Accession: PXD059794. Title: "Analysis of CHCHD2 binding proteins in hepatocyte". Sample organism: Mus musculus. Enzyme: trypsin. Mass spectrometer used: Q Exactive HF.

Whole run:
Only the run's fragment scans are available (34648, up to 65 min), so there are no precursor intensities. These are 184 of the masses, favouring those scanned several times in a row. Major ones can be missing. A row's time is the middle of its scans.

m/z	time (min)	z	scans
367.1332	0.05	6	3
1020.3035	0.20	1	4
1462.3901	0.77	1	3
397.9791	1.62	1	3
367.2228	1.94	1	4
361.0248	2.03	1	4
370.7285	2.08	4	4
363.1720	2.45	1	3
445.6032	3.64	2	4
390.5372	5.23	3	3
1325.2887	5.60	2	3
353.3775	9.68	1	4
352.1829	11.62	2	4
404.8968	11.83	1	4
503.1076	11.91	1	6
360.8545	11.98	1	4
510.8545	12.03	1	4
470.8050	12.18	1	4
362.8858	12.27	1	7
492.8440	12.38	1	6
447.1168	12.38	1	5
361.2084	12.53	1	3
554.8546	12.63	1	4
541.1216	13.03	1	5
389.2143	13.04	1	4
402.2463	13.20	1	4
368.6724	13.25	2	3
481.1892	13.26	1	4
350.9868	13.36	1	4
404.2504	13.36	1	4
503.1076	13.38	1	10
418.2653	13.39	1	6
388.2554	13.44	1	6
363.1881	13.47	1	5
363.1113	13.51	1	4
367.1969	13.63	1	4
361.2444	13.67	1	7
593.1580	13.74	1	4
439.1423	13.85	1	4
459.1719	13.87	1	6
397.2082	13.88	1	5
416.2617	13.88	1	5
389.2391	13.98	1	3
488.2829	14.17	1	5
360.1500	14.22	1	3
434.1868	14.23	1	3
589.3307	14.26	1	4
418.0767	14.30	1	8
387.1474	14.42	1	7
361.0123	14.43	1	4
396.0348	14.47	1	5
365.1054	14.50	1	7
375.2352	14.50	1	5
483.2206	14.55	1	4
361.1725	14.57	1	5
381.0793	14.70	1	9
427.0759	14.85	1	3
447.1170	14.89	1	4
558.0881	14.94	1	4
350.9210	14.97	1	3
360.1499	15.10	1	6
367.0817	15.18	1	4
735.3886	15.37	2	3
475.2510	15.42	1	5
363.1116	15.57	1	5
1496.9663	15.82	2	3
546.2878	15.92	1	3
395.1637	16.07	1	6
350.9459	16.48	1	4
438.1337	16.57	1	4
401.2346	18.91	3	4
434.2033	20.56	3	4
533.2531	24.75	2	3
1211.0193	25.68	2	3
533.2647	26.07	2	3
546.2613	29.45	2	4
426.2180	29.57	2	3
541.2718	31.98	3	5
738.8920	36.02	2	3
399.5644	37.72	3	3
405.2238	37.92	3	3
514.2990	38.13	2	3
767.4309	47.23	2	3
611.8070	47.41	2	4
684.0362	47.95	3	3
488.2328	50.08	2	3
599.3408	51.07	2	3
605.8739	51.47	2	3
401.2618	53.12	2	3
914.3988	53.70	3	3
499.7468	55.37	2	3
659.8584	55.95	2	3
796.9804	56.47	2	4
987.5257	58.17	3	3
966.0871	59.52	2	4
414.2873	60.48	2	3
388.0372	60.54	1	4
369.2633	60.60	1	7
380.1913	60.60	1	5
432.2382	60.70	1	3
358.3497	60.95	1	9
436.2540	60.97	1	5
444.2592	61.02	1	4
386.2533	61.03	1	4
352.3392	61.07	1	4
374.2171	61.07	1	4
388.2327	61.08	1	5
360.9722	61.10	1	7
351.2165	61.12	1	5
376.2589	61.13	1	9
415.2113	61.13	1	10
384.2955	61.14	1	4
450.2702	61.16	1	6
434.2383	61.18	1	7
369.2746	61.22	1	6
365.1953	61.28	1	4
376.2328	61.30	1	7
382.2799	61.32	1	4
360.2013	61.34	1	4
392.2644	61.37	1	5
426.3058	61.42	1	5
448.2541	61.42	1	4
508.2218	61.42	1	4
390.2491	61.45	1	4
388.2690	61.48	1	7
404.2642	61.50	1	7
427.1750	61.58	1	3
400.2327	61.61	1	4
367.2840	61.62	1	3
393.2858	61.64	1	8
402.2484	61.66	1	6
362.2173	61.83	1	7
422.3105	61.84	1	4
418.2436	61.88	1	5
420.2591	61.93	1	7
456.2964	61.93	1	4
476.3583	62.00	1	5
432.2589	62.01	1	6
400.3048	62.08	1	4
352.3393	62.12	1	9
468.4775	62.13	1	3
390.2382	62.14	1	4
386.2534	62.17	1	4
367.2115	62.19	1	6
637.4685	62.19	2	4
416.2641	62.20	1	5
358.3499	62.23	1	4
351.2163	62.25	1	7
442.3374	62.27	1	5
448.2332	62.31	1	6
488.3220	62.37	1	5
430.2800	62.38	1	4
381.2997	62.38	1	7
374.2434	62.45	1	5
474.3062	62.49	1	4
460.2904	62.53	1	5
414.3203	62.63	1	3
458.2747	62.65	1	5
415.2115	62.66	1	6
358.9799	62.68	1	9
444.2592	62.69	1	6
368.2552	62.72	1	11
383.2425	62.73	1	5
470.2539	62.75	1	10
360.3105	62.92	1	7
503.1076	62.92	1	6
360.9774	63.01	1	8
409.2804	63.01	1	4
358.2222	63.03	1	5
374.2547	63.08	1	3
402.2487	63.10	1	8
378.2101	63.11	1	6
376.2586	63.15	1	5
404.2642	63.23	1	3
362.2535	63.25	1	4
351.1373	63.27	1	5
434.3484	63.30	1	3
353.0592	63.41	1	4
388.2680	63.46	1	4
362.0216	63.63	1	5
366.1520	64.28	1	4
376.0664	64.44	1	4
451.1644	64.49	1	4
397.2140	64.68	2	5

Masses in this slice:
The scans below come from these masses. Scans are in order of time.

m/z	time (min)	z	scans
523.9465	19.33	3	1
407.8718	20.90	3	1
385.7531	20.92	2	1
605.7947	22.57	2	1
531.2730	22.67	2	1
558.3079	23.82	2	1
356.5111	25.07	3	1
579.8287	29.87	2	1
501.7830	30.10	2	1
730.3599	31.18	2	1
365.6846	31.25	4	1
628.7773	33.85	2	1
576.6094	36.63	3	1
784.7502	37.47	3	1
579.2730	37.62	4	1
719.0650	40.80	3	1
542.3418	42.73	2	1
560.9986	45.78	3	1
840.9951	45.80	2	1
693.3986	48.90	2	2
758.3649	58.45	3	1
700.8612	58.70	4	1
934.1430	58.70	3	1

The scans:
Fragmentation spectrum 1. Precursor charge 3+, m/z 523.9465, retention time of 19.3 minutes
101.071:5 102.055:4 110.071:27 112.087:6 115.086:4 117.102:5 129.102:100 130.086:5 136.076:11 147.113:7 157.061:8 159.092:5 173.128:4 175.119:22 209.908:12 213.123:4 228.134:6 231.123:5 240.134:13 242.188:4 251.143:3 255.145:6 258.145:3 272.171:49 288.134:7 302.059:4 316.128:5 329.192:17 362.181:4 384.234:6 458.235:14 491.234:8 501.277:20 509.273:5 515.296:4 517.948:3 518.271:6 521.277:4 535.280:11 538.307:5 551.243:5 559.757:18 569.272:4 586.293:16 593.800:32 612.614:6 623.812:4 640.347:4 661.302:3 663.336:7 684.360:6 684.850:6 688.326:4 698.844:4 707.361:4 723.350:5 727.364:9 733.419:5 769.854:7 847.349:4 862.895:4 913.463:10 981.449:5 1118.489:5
Peak identities: y1 +R = 175.119; y5 = 501.277; y5++ = 251.143; y6++ +R = 329.192; y11++ = 593.800; b2 +VQ = 228.134; b3 +R = 384.234; b5 +PG = 538.307; b9++ = 535.280; y6-NH3 = 640.347; y12-NH3++ = 663.336; y13-NH3++ = 727.364; b5-NH3 = 521.277; parent-NH3+++ = 518.271; imm Q = 101.071; imm R-NH3 = 112.087; imm Y = 136.076
Sequences that fit:
* VQRPGPYDRPGTAR [90%]

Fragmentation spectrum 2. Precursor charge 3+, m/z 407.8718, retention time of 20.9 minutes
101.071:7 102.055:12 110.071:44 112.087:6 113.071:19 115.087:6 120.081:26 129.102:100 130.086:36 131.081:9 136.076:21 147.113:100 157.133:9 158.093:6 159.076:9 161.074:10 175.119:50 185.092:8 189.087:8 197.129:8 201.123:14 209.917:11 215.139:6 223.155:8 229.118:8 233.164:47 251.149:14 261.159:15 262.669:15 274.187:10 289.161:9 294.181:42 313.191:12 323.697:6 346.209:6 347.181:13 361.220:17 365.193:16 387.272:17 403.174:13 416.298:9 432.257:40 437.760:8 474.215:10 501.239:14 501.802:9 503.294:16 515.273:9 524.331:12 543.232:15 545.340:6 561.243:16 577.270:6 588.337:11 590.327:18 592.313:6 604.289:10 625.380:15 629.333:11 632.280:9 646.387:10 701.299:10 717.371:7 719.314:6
Peak identities: y1 +R = 175.119; y2 +V = 274.187; y3 +S = 361.220; y4 +A = 432.257; y5 +A = 503.294; y6 +S = 590.327; b3 +RMD = 403.174; b4 +A = 474.215; b5 +S = 561.243; b6 +A = 632.280; b7 +S = 719.314; y1-NH3 = 158.093; b5-H2O = 543.232; b7-H2O = 701.299; a6 = 604.289; imm R-NH3 = 112.087
Sequences that fit:
* RMDASASAASVR [99%]

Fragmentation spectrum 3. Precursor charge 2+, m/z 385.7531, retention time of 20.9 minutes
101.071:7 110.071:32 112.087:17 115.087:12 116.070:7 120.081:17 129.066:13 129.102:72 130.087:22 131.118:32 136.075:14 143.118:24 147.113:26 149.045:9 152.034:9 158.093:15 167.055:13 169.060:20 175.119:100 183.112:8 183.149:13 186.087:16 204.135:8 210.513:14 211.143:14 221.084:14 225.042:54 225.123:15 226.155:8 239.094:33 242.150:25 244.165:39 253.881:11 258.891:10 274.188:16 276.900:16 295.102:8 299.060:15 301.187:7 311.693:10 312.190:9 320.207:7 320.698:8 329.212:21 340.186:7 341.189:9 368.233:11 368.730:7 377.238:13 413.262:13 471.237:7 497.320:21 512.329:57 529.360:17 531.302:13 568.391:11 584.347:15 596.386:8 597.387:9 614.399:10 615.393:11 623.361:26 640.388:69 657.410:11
Peak identities: y1 +R = 175.119; y2 +V = 274.188; y4 +VR = 529.360; y6 +GA = 657.410; y6++ = 329.212; b3 +LGA = 242.150; b5 +VR = 497.320; b6 +V = 596.386; y1-NH3 = 158.093; y3-NH3 = 413.262; y4-NH3 = 512.329; y6-NH3 = 640.388; y6-NH3++ = 320.698; a2 = 143.118; a6 = 568.391; parent-NH3++ = 377.238; imm R-NH3 = 112.087
Sequences that fit:
* LGAVRVR [90%]

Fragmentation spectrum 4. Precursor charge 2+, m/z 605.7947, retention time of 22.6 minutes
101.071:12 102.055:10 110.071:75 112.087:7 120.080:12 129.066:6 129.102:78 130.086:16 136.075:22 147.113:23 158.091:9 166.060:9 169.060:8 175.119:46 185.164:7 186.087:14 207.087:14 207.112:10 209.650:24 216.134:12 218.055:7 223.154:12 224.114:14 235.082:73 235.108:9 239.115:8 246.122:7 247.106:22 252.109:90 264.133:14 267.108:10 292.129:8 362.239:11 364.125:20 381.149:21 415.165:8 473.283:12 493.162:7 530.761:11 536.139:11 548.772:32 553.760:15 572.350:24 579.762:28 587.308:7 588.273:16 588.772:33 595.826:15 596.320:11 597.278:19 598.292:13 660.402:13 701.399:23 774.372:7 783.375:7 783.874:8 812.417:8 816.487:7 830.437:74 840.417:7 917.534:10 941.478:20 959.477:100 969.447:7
Peak identities: y1 +R = 175.119; y4 +NAL = 473.283; y5 +V = 572.350; y6 +E = 701.399; y7 +E = 830.437; y8 +E = 959.477; y9++ +H = 548.772; b2 +NH = 252.109; b3 +E = 381.149; y1-NH3 = 158.091; y7-H2O = 812.417; b2-NH3 = 235.082; b3-NH3 = 364.125; b4-NH3 = 493.162; a2 = 224.114; parent-NH3++ = 597.278; int(NA) = 186.087; int(HE-CO) = 239.115; int(HE) = 267.108; imm E = 102.055; imm H = 110.071; imm R-NH3 = 112.087
Sequences that fit:
* NHEEEVNALR [99%]

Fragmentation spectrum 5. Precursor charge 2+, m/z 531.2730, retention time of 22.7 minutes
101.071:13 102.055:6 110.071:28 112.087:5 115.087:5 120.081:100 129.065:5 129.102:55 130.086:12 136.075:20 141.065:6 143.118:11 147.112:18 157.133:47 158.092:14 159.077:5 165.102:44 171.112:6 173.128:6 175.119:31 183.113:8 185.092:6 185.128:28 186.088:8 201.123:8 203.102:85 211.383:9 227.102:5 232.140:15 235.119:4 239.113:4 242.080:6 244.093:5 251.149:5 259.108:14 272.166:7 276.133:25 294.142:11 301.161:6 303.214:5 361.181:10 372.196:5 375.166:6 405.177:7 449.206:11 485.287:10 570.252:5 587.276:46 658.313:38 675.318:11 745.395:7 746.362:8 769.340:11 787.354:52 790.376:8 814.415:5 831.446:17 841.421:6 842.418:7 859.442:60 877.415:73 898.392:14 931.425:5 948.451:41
Peak identities: y2 +PS = 203.102; y7 = 790.376; y8 +S = 877.415; y9 +A = 948.451; b2 +IA = 185.128; b5 +SGR = 485.287; b7 +PY = 745.395; b8 +N = 859.442; y2-H2O = 185.092; y9-NH3 = 931.425; b8-NH3 = 842.418; a2 = 157.133; a8 = 831.446; int(SGR) = 301.161; int(ASGR) = 372.196; int(PYN) = 375.166; imm R-NH3 = 112.087; imm Y = 136.075
Sequences that fit:
* IASGRPYNPS [99%]

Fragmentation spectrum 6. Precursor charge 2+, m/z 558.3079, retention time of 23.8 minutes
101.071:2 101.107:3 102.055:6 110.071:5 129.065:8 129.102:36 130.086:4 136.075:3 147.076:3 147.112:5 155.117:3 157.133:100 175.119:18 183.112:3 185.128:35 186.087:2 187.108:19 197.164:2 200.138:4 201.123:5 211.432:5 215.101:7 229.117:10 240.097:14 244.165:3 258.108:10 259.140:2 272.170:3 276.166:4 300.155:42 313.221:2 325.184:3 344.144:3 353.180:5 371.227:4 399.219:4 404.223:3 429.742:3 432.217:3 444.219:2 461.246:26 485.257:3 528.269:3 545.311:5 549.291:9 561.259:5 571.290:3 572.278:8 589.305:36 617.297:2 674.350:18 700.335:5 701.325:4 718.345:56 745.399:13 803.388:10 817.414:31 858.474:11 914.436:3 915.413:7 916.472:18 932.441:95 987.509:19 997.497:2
Peak identities: y1 +R = 175.119; y3 +QE = 432.217; y4 +E = 561.259; y5 +L = 674.350; y6 +E = 803.388; y7 +L = 916.472; y8 +A = 987.509; b2 +KA = 200.138; b3 +L = 313.221; y8-H2O++ = 485.257; b2-NH3 = 183.112; a1 = 101.107; parent-H2O++ = 549.291; imm Q = 101.071; imm E = 102.055
Sequences that fit:
* KALELEQER [90%]

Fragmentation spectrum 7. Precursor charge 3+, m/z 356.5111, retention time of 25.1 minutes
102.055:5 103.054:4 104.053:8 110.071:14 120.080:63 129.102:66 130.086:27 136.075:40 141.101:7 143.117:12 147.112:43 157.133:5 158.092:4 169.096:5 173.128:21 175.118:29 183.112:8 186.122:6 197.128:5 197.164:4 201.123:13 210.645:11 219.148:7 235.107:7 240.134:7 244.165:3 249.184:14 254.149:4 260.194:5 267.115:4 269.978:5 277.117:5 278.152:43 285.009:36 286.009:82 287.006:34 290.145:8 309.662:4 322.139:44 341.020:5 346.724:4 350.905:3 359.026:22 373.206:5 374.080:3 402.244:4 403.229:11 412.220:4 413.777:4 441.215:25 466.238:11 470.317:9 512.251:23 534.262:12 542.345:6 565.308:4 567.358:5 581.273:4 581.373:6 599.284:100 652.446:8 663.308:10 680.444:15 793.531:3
Peak identities: y1 +R = 175.118; y2 +D = 290.145; y3 +I = 403.229; y5 +EM = 663.308; b2 +FE = 277.117; y1-NH3 = 158.092; parent++ = 534.262; imm E = 102.055; imm M = 104.053; imm F = 120.080
Sequences that fit:
* FEKEMIDR [90%]

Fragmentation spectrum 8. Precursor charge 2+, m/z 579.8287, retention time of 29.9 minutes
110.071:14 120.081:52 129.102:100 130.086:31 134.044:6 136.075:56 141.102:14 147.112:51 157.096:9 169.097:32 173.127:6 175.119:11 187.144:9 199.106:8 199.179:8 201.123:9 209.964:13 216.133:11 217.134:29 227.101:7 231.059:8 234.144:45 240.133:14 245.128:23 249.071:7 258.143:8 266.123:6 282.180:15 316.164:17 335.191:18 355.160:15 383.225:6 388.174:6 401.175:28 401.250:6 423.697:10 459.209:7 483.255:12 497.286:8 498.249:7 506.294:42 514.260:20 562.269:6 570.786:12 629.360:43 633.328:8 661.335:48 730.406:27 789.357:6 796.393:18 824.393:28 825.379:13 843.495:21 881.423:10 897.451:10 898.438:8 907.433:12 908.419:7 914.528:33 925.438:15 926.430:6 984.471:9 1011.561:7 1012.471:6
Peak identities: y1 +K = 147.112; y5 = 629.360; y6 +T = 730.406; y7 +L = 843.495; y8 +A = 914.528; y9++ +P = 506.294; b2 +FP = 245.128; b3 +A = 316.164; y1-H2O = 129.102; y1-NH3 = 130.086; y9-H2O++ = 497.286; a2 = 217.134; int(PAL) = 282.180; int(PEQ) = 355.160; int(PEQK) = 483.255; imm F = 120.081
Sequences that fit:
* FPALTPEQKK [99%]

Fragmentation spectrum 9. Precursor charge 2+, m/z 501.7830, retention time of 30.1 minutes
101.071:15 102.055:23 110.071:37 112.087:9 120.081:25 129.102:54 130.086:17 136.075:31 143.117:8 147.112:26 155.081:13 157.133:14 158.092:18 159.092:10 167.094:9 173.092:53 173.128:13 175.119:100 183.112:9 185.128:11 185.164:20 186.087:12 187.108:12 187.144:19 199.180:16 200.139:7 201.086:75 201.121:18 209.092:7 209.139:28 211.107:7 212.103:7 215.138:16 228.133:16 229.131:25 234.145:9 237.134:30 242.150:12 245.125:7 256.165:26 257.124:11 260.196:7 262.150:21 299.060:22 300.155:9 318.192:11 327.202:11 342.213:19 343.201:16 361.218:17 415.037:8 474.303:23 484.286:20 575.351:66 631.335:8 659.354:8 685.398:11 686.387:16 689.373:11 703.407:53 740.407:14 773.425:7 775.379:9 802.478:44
Peak identities: y1 +R = 175.119; y2 +S = 262.150; y3 +V = 361.218; y4 +L = 474.303; y5 +T = 575.351; y6 +Q = 703.407; y7 +V = 802.478; b2 +AE = 201.086; b3 +V = 300.155; y1-NH3 = 158.092; y2-NH3 = 245.125; y6-H2O = 685.398; y6-NH3 = 686.387; y6-H2O++ = 343.201; a2 = 173.092; int(VS) = 187.108; int(TL-CO) = 187.144; int(VQ-CO) = 200.139; int(TL) = 215.138; int(VQ) = 228.133; imm Q = 101.071; imm E = 102.055; imm R-NH3 = 112.087
Sequences that fit:
* AEVQTLVSR [99%]

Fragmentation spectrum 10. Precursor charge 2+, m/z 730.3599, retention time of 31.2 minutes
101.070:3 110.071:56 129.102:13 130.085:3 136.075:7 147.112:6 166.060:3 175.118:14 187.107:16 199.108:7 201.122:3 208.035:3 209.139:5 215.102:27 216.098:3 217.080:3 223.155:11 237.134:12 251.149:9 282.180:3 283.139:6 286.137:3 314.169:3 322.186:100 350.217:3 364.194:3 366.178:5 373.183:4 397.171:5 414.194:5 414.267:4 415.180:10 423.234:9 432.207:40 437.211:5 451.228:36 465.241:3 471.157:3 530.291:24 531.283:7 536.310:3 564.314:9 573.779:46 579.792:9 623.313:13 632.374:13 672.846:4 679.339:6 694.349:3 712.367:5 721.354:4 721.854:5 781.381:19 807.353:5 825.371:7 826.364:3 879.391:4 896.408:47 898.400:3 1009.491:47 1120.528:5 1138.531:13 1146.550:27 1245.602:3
Peak identities: y1 +R = 175.118; y2 +F = 322.186; y3 +D = 437.211; y5 +EK = 694.349; y6 +S = 781.381; y7 +D = 896.408; y8 +I = 1009.491; y9 +H = 1146.550; y9++ = 573.779; y10++ +V = 623.313; y11++ +V = 672.846; b2 +DV = 215.102; b3 +V = 314.169; b4 +H = 451.228; b5 +I = 564.314; b6 +D = 679.339; b10 = 1138.531; b10-H2O = 1120.528; a2 = 187.107; a4 = 423.234; parent-H2O++ = 721.354; int(VH-CO) = 209.139; int(SE) = 217.080; int(HI-CO) = 223.155; int(VH) = 237.134; int(HI) = 251.149; int(VHI) = 350.217; int(HID) = 366.178; int(VHID) = 465.241; imm H = 110.071; parent-H2O++ 13C = 721.854
Sequences that fit:
* DVVHIDSEKDFR [99%]

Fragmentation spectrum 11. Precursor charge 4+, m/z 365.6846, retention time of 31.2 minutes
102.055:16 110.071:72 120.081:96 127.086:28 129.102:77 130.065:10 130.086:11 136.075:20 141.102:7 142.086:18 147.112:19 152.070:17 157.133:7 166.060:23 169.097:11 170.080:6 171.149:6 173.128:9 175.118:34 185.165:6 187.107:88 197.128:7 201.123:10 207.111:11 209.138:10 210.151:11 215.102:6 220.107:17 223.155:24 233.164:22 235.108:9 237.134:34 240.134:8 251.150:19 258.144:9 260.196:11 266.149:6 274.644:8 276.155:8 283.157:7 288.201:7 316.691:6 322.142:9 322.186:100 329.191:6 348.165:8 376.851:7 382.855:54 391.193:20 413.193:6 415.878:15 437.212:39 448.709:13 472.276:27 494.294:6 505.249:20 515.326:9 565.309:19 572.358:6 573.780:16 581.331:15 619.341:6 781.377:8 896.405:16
Same neutral mass as scan 10, at another charge and at about the same time. Shared peaks include scan 10's b2, y1, y2, y3, y6, y7 and y9++.
Peak identities: y1 +R = 175.118; y2 +F = 322.186; y3 +D = 437.212; y4 +K = 565.309; y4++ = 283.157; y6 +SE = 781.377; y6++ = 391.193; y7 +D = 896.405; y7++ = 448.709; y8++ +I = 505.249; y9++ +H = 573.780; y9+++ = 382.855; y10+++ +V = 415.878; b2 +DV = 215.102; y4-NH3++ = 274.644; a2 = 187.107; int(VH-CO) = 209.138; int(HI-CO) = 223.155; int(VH) = 237.134; int(EK-H2O) = 240.134; int(HI) = 251.150; int(EK) = 258.144; imm E = 102.055; imm H = 110.071; imm F = 120.081
Sequences that fit:
* DVVHIDSEKDFR [99%]

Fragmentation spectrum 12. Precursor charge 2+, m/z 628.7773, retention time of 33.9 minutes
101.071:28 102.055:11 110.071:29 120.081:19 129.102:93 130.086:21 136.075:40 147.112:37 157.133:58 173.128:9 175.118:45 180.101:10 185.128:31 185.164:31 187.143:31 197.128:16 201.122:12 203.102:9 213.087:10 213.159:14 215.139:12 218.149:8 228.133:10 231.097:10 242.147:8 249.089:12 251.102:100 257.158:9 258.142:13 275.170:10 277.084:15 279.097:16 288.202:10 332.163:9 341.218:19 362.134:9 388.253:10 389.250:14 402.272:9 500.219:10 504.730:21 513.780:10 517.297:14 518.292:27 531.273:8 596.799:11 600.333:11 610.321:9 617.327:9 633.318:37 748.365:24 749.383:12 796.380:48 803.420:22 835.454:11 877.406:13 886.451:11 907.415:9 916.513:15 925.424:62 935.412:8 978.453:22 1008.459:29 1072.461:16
Peak identities: y1 +K = 147.112; y2 +Q = 275.170; y3 +L = 388.253; y5 +ND = 617.327; y6 +M = 748.365; y7 +E = 877.406; y8 +T = 978.453; b2 +DY = 279.097; y1-H2O = 129.102; y1-NH3 = 130.086; y2-H2O = 257.158; y2-NH3 = 258.142; b3-H2O = 362.134; a2 = 251.102; imm Q = 101.071; imm E = 102.055; imm Y = 136.075
Sequences that fit:
* DYTEMNDLQK [99%]
Probably co-isolated: ALM(ox)EYDETLR, 2+, precursor 628.80. Ions: y1 = 175.118; b2 = 185.128; y2 = 288.202; b3 = 332.163; y3 = 389.250; y4 = 518.292; y5 = 633.318; y6 = 796.380; y7 = 925.424; y8 = 1072.461

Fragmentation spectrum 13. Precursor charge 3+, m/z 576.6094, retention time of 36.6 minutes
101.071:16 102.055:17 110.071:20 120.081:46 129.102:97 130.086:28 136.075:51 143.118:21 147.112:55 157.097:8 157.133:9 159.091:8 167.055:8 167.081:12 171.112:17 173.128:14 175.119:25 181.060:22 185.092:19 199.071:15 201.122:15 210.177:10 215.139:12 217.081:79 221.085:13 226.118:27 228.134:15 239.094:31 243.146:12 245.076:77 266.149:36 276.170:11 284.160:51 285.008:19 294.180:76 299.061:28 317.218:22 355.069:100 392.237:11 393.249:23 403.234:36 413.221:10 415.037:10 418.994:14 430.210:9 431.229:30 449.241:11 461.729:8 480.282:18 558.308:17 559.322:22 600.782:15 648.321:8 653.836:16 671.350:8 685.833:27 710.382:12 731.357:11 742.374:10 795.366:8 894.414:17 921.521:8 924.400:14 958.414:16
Peak identities: y1 +K = 147.112; y3 +GI = 317.218; y6 +ESD = 648.321; y8 +YM(ox) = 958.414; y10++ +NK = 600.782; y12++ +GL = 685.833; y13++ +L = 742.374; b2 +DE = 245.076; y1-H2O = 129.102; y1-NH3 = 130.086; y7-CH4SO = 731.357; y8-CH4SO = 894.414; y12-CH4SO++ = 653.836; a2 = 217.081; imm E = 102.055; imm Y = 136.075
Sequences that fit:
* DELGLNKYM(ox)ESDGIK [99%]

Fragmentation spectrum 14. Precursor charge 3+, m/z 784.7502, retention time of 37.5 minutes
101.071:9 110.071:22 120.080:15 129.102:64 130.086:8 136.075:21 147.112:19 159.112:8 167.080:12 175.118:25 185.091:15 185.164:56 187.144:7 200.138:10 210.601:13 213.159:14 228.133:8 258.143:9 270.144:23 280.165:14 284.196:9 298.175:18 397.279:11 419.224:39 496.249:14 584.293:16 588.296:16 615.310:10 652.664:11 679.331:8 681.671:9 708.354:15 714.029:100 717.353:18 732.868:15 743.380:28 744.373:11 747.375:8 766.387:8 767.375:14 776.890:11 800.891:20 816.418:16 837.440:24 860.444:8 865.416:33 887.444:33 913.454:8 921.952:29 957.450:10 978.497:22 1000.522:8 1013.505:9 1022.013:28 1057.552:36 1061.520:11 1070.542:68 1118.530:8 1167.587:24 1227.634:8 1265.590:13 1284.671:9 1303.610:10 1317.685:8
Peak identities: y1 +R = 175.118; y7 = 837.440; y7++ = 419.224; y11++ = 679.331; y12++ +K = 743.380; y13++ +D = 800.891; y14++ +E = 865.416; y15++ +L = 921.952; y16++ +L = 978.497; y17++ +S = 1022.013; y18++ +P = 1070.542; y18+++ = 714.029; b2 +LV = 213.159; y17-NH3++ = 1013.505; a2 = 185.164; int(PSL-H2O) = 280.165; int(PSL) = 298.175; imm Q = 101.071; imm H = 110.071; imm Y = 136.075
Sequences that fit:
* LVPSLLEDKEYLDHQSGRPR [99%]

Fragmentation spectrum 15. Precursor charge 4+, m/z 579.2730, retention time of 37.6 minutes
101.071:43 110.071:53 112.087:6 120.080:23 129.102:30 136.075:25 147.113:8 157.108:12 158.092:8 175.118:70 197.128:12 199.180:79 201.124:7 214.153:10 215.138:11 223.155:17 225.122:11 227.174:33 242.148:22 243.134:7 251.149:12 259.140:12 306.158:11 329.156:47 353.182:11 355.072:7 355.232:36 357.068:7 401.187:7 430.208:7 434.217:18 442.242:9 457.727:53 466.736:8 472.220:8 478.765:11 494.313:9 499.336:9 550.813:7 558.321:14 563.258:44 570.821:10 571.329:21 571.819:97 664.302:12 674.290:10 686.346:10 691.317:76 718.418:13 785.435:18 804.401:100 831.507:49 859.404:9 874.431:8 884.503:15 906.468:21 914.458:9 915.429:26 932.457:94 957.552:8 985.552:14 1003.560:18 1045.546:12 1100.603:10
Peak identities: y1 +R = 175.118; y1-H2O = 157.108; y1-NH3 = 158.092; y4-H2O = 563.258; y5-CH4SO = 664.302; imm Q = 101.071; imm H = 110.071; imm R-NH3 = 112.087; imm F = 120.080; imm Y = 136.075
Sequences that fit:
* KIELFHYQDGAFHM(ox)QYDR [60%]
Probably co-isolated: LLQLQEQMR, 2+, precursor 579.82. Ions: b2 = 227.174; y2 = 306.158; b3 = 355.232; y3 = 434.217; y5 = 691.317; y6 = 804.401; y7 = 932.457; y8 = 1045.546

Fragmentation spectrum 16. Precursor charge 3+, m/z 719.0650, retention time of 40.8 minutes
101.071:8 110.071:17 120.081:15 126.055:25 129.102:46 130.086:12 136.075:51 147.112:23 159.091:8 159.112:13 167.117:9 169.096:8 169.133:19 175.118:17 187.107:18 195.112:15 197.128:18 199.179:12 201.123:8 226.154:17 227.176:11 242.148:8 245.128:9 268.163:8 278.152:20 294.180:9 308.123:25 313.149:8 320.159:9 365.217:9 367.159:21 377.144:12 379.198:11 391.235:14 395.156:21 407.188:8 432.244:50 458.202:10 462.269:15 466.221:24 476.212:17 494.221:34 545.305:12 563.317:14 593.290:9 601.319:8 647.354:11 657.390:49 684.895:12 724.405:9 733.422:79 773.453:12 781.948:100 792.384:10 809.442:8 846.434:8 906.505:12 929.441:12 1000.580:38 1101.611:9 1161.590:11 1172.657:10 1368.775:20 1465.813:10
Peak identities: y1 +K = 147.112; y4 +PST = 432.244; y6 +PK = 657.390; y9 +PFV = 1000.580; y10 +T = 1101.611; y11 +A = 1172.657; y13 +PV = 1368.775; y13++ = 684.895; y14 +P = 1465.813; y14++ = 733.422; y15++ +P = 781.948; b2 +VS = 187.107; b5 +SGY = 494.221; b6 +V = 593.290; y1-H2O = 129.102; y1-NH3 = 130.086; y14-H2O++ = 724.405; b2-H2O = 169.096; b4-H2O = 313.149; b5-H2O = 476.212; a2 = 159.112; int(PP-CO) = 167.117; int(VP-CO) = 169.133; int(PP) = 195.112; int(VP) = 197.128; int(PK) = 226.154; int(PF) = 245.128; int(PVA) = 268.163; int(VPP) = 294.180; int(SGY) = 308.123; int(GYV) = 320.159; int(PPVA) = 365.217; int(VPPP) = 391.235; int(SSGY) = 395.156; int(SGYV) = 407.188; int(PPPVA) = 462.269; int(PPPVAT) = 563.317; imm F = 120.081; imm Y = 136.075
Sequences that fit:
* VSSGYVPPPVATPFVPKPSTK [99%]

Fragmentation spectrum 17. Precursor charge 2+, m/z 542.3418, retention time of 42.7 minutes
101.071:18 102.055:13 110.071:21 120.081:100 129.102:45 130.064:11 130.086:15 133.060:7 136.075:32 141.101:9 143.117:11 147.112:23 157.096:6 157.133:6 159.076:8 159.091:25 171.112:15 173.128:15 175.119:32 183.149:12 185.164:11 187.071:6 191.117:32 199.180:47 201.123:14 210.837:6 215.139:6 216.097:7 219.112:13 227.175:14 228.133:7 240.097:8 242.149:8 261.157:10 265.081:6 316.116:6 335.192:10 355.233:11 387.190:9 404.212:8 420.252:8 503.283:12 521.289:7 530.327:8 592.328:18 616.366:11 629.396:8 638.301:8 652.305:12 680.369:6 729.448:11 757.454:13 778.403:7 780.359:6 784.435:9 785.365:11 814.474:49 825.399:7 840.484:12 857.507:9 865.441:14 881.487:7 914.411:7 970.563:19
Peak identities: y1 +K = 147.112; y3 +QE = 404.212; y4 +V = 503.283; y5 +L = 616.366; y6 +L = 729.448; y7 +Q = 857.507; b2 +II = 227.175; b3 +Q = 355.233; y1-H2O = 129.102; y1-NH3 = 130.086; y3-NH3 = 387.190; y7-NH3 = 840.484; y7-H2O++ = 420.252; a2 = 199.180; imm Q = 101.071; imm E = 102.055
Sequences that fit:
* IIQLLVQEK [99%]
Probably co-isolated: LGVGGAVLLER, 2+, precursor 542.33. Ions: b2 = 171.112; y1 = 175.119; y4 = 530.327; y5 = 629.396; y7 = 757.454; y8 = 814.474; y10 = 970.563

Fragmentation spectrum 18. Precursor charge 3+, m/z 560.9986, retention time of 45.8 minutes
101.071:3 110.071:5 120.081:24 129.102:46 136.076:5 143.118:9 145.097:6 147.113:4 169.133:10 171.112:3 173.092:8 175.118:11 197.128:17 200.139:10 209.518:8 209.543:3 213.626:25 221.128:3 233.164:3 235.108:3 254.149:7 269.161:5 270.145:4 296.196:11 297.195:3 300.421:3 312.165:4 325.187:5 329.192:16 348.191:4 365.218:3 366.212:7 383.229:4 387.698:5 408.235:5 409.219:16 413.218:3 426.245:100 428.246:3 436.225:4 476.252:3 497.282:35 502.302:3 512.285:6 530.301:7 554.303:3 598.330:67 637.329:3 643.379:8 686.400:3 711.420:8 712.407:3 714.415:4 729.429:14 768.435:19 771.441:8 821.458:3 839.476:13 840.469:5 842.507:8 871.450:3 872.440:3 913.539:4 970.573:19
Peak identities: y1 +R = 175.118; y3 +PG = 329.192; y4 +P = 426.245; y4++ = 213.626; y5 +A = 497.282; y6 +T = 598.330; y7 +I = 711.420; y8 +G = 768.435; y9 +A = 839.476; b2 +AK = 200.139; b3 +P = 297.195; b7 = 729.429; b7++ = 365.218; b8 +I = 842.507; b9 +A = 913.539; b10 +G = 970.573; y3-NH3 = 312.165; y4-H2O = 408.235; y4-NH3 = 409.219; y9-H2O = 821.458; b7-NH3 = 712.407; int(GI-CO) = 143.118; int(TA-CO) = 145.097; int(PV-CO) = 169.133; int(GI) = 171.112; int(TA) = 173.092; int(PV) = 197.128; int(SF) = 235.108; int(TAP) = 270.145; int(PVV) = 296.196; int(SFI) = 348.191; int(PVVS) = 383.229; int(PVVSFI) = 643.379; imm F = 120.081
Sequences that fit:
* AKPVVSFIAGITAPPGR [99%]

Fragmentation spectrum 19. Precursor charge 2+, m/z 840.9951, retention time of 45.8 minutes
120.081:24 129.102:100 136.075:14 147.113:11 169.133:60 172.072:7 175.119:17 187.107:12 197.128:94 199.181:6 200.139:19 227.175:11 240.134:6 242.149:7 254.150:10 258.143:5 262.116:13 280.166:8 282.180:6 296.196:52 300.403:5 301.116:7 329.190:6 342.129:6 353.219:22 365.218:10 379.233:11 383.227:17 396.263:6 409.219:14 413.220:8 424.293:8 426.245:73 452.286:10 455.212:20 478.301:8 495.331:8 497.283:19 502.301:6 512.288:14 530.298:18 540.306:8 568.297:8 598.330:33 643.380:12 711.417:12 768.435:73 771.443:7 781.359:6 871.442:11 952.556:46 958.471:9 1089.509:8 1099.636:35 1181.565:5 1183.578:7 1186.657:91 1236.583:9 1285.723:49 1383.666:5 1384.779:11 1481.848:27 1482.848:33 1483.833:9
Same neutral mass as scan 18, in a different charge state and at about the same time. Shared peaks include that scan's b2, y1, y3, y4, y5, y6, y7 and y8.
Peak identities: y1 +R = 175.119; y3 +PG = 329.190; y4 +P = 426.245; y5 +A = 497.283; y6 +T = 598.330; y7 +I = 711.417; y8 +G = 768.435; y10 +IA = 952.556; y11 +F = 1099.636; y12 +S = 1186.657; y13 +V = 1285.723; y14 +V = 1384.779; y15 +P = 1481.848; b2 +AK = 200.139; b4 +PV = 396.263; b5 +V = 495.331; y4-NH3 = 409.219; b3-NH3 = 280.166; b4-NH3 = 379.233; b5-NH3 = 478.301; int(PV-CO) = 169.133; int(VS) = 187.107; int(PV) = 197.128; int(IAG) = 242.149; int(PVV) = 296.196; int(PVVS) = 383.227; int(KPVV) = 424.293; int(PVVSF) = 530.298; int(PVVSFI) = 643.380; imm F = 120.081; y15 13C = 1482.848
Sequences that fit:
* AKPVVSFIAGITAPPGR [98%]

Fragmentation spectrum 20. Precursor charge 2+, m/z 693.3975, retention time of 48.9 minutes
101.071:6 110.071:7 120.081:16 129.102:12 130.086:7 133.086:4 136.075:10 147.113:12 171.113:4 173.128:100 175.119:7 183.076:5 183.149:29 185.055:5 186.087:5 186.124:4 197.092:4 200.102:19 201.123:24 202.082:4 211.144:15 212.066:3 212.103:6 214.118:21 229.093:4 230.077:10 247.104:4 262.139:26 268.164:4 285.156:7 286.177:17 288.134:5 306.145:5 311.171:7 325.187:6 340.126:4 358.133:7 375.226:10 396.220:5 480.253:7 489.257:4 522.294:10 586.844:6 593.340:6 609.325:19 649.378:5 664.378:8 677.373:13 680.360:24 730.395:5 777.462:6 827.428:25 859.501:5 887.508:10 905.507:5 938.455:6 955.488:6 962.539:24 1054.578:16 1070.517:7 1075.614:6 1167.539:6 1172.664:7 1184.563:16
Peak identities: y3 +PLG = 286.177; y5 +GH = 480.253; y6 +L = 593.340; y7 +A = 664.378; y8 +I = 777.462; y10 +GA = 905.507; y11 +G = 962.539; y12 +L = 1075.614; y13 +P = 1172.664; y13++ = 586.844; b2 +VN = 214.118; b3 +P = 311.171; b7 = 609.325; y2-H2O = 171.113; y3-H2O = 268.164; b2-NH3 = 197.092; a2 = 186.124; int(GGA) = 186.087; int(NPL) = 325.187; imm H = 110.071
Sequences that fit:
* VNPLGGAIALGHPLG [99%]

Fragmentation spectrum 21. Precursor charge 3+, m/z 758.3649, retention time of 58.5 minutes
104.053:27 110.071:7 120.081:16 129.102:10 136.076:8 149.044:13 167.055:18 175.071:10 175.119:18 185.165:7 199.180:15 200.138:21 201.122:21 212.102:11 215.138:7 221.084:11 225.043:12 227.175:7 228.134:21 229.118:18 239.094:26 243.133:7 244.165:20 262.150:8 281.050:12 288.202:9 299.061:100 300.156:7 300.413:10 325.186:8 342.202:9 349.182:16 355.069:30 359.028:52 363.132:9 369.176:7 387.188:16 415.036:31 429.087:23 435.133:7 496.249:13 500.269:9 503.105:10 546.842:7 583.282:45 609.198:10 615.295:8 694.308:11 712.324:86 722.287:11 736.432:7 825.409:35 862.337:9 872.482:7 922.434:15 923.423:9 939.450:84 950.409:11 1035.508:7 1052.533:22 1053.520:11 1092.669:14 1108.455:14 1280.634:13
Peak identities: y1 +R = 175.119; y2 +S = 262.150; y3 +S = 349.182; y4 +F = 496.249; y5 +S = 583.282; y6 +E = 712.324; y7 +I = 825.409; y8 +N = 939.450; y9 +I = 1052.533; y11 +DL = 1280.634; b2 +SS = 175.071; b4 +MG = 363.132; b6 +MD = 609.198; b7 +I = 722.287; b11 = 1108.455; y6-H2O = 694.308; y9-NH3 = 1035.508; b9-H2O = 862.337; int(LI-CO) = 199.180; int(IN-CO) = 200.138; int(IS) = 201.122; int(IE-CO) = 215.138; int(LI) = 227.175; int(IN) = 228.134; int(DI) = 229.118; int(IE) = 243.133; int(AID) = 300.156; int(IDL) = 342.202; int(DISA) = 387.188; int(MGMD) = 435.133; imm M = 104.053; imm F = 120.081
Sequences that fit:
* SSMGMDISAIDLINIESFSSR [99%]

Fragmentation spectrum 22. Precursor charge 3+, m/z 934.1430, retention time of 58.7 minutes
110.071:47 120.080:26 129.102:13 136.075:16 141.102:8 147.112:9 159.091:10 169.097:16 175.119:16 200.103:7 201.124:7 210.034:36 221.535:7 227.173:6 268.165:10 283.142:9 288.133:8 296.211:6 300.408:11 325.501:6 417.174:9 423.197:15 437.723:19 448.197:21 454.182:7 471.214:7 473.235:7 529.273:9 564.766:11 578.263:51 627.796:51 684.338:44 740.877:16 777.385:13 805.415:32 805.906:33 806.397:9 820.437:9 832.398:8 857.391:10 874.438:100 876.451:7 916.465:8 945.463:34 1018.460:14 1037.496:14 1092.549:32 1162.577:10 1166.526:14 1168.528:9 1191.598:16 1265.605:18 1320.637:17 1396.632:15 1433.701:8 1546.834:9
Peak identities: y1 +R = 175.119; y7 = 777.385; y8 +P = 874.438; y8++ = 437.723; y9 +A = 945.463; y9++ = 473.235; y10 +F = 1092.549; y11 +V = 1191.598; y12 +E = 1320.637; y14 +LI = 1546.834; b3 +YFH = 448.197; b8 = 1018.460; b9++ +H = 578.263; b10++ +V = 627.796; b11++ +L = 684.338; b12++ +I = 740.877; a2 = 283.142; int(AP-CO) = 141.102; int(AP) = 169.097; int(LI) = 227.173; imm H = 110.071; imm F = 120.080; imm Y = 136.075
Sequences that fit:
* YFHLNDDLHVLIEVFAPPAEAYAR [99%]

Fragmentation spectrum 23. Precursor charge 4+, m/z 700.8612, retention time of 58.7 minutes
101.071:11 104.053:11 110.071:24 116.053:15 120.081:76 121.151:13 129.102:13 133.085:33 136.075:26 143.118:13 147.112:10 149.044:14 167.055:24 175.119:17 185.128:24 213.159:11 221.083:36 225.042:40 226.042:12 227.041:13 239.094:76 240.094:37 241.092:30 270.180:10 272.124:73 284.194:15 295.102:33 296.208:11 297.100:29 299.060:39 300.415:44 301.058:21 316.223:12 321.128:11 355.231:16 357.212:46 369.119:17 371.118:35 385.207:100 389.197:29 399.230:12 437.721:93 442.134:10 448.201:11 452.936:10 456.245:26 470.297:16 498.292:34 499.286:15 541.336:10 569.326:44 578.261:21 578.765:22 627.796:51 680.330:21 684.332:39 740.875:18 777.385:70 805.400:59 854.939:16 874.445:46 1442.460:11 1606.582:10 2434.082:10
The same neutral mass as scan 22, in a different charge state and at about the same time. The peaks in common include that scan's b9++, b10++, b11++, b12++, y1, y7, y8 and y8++.
Peak identities: y1 +R = 175.119; y6 = 680.330; y7 +P = 777.385; y7++ = 389.197; y8 +P = 874.445; y8++ = 437.721; b3 +YFH = 448.201; b9++ = 578.261; b10++ +V = 627.796; b11++ +L = 684.332; b12++ +I = 740.875; b13++ +E = 805.400; b14++ +V = 854.939; int(AEA) = 272.124; imm H = 110.071; imm F = 120.081; imm Y = 136.075; b9++ 13C = 578.765
Sequences that fit:
* YFHLNDDLHVLIEVFAPPAEAYAR [90%]

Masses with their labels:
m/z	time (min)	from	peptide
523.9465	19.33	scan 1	VQRPGPYDRPGTAR
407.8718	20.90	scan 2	RMDASASAASVR
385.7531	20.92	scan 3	LGAVRVR
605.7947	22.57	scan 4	NHEEEVNALR
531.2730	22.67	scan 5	IASGRPYNPS
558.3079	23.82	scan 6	KALELEQER
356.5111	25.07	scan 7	FEKEMIDR
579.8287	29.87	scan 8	FPALTPEQKK
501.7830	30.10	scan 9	AEVQTLVSR
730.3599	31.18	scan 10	DVVHIDSEKDFR
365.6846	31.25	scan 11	DVVHIDSEKDFR
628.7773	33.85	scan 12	DYTEMNDLQK
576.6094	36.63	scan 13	DELGLNKYM(ox)ESDGIK
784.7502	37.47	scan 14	LVPSLLEDKEYLDHQSGRPR
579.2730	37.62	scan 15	KIELFHYQDGAFHM(ox)QYDR (uncertain)
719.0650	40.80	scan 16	VSSGYVPPPVATPFVPKPSTK
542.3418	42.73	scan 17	IIQLLVQEK
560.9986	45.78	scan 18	AKPVVSFIAGITAPPGR
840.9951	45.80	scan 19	AKPVVSFIAGITAPPGR
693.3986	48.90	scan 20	VNPLGGAIALGHPLG
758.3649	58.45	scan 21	SSMGMDISAIDLINIESFSSR
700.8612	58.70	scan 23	YFHLNDDLHVLIEVFAPPAEAYAR
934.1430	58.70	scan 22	YFHLNDDLHVLIEVFAPPAEAYAR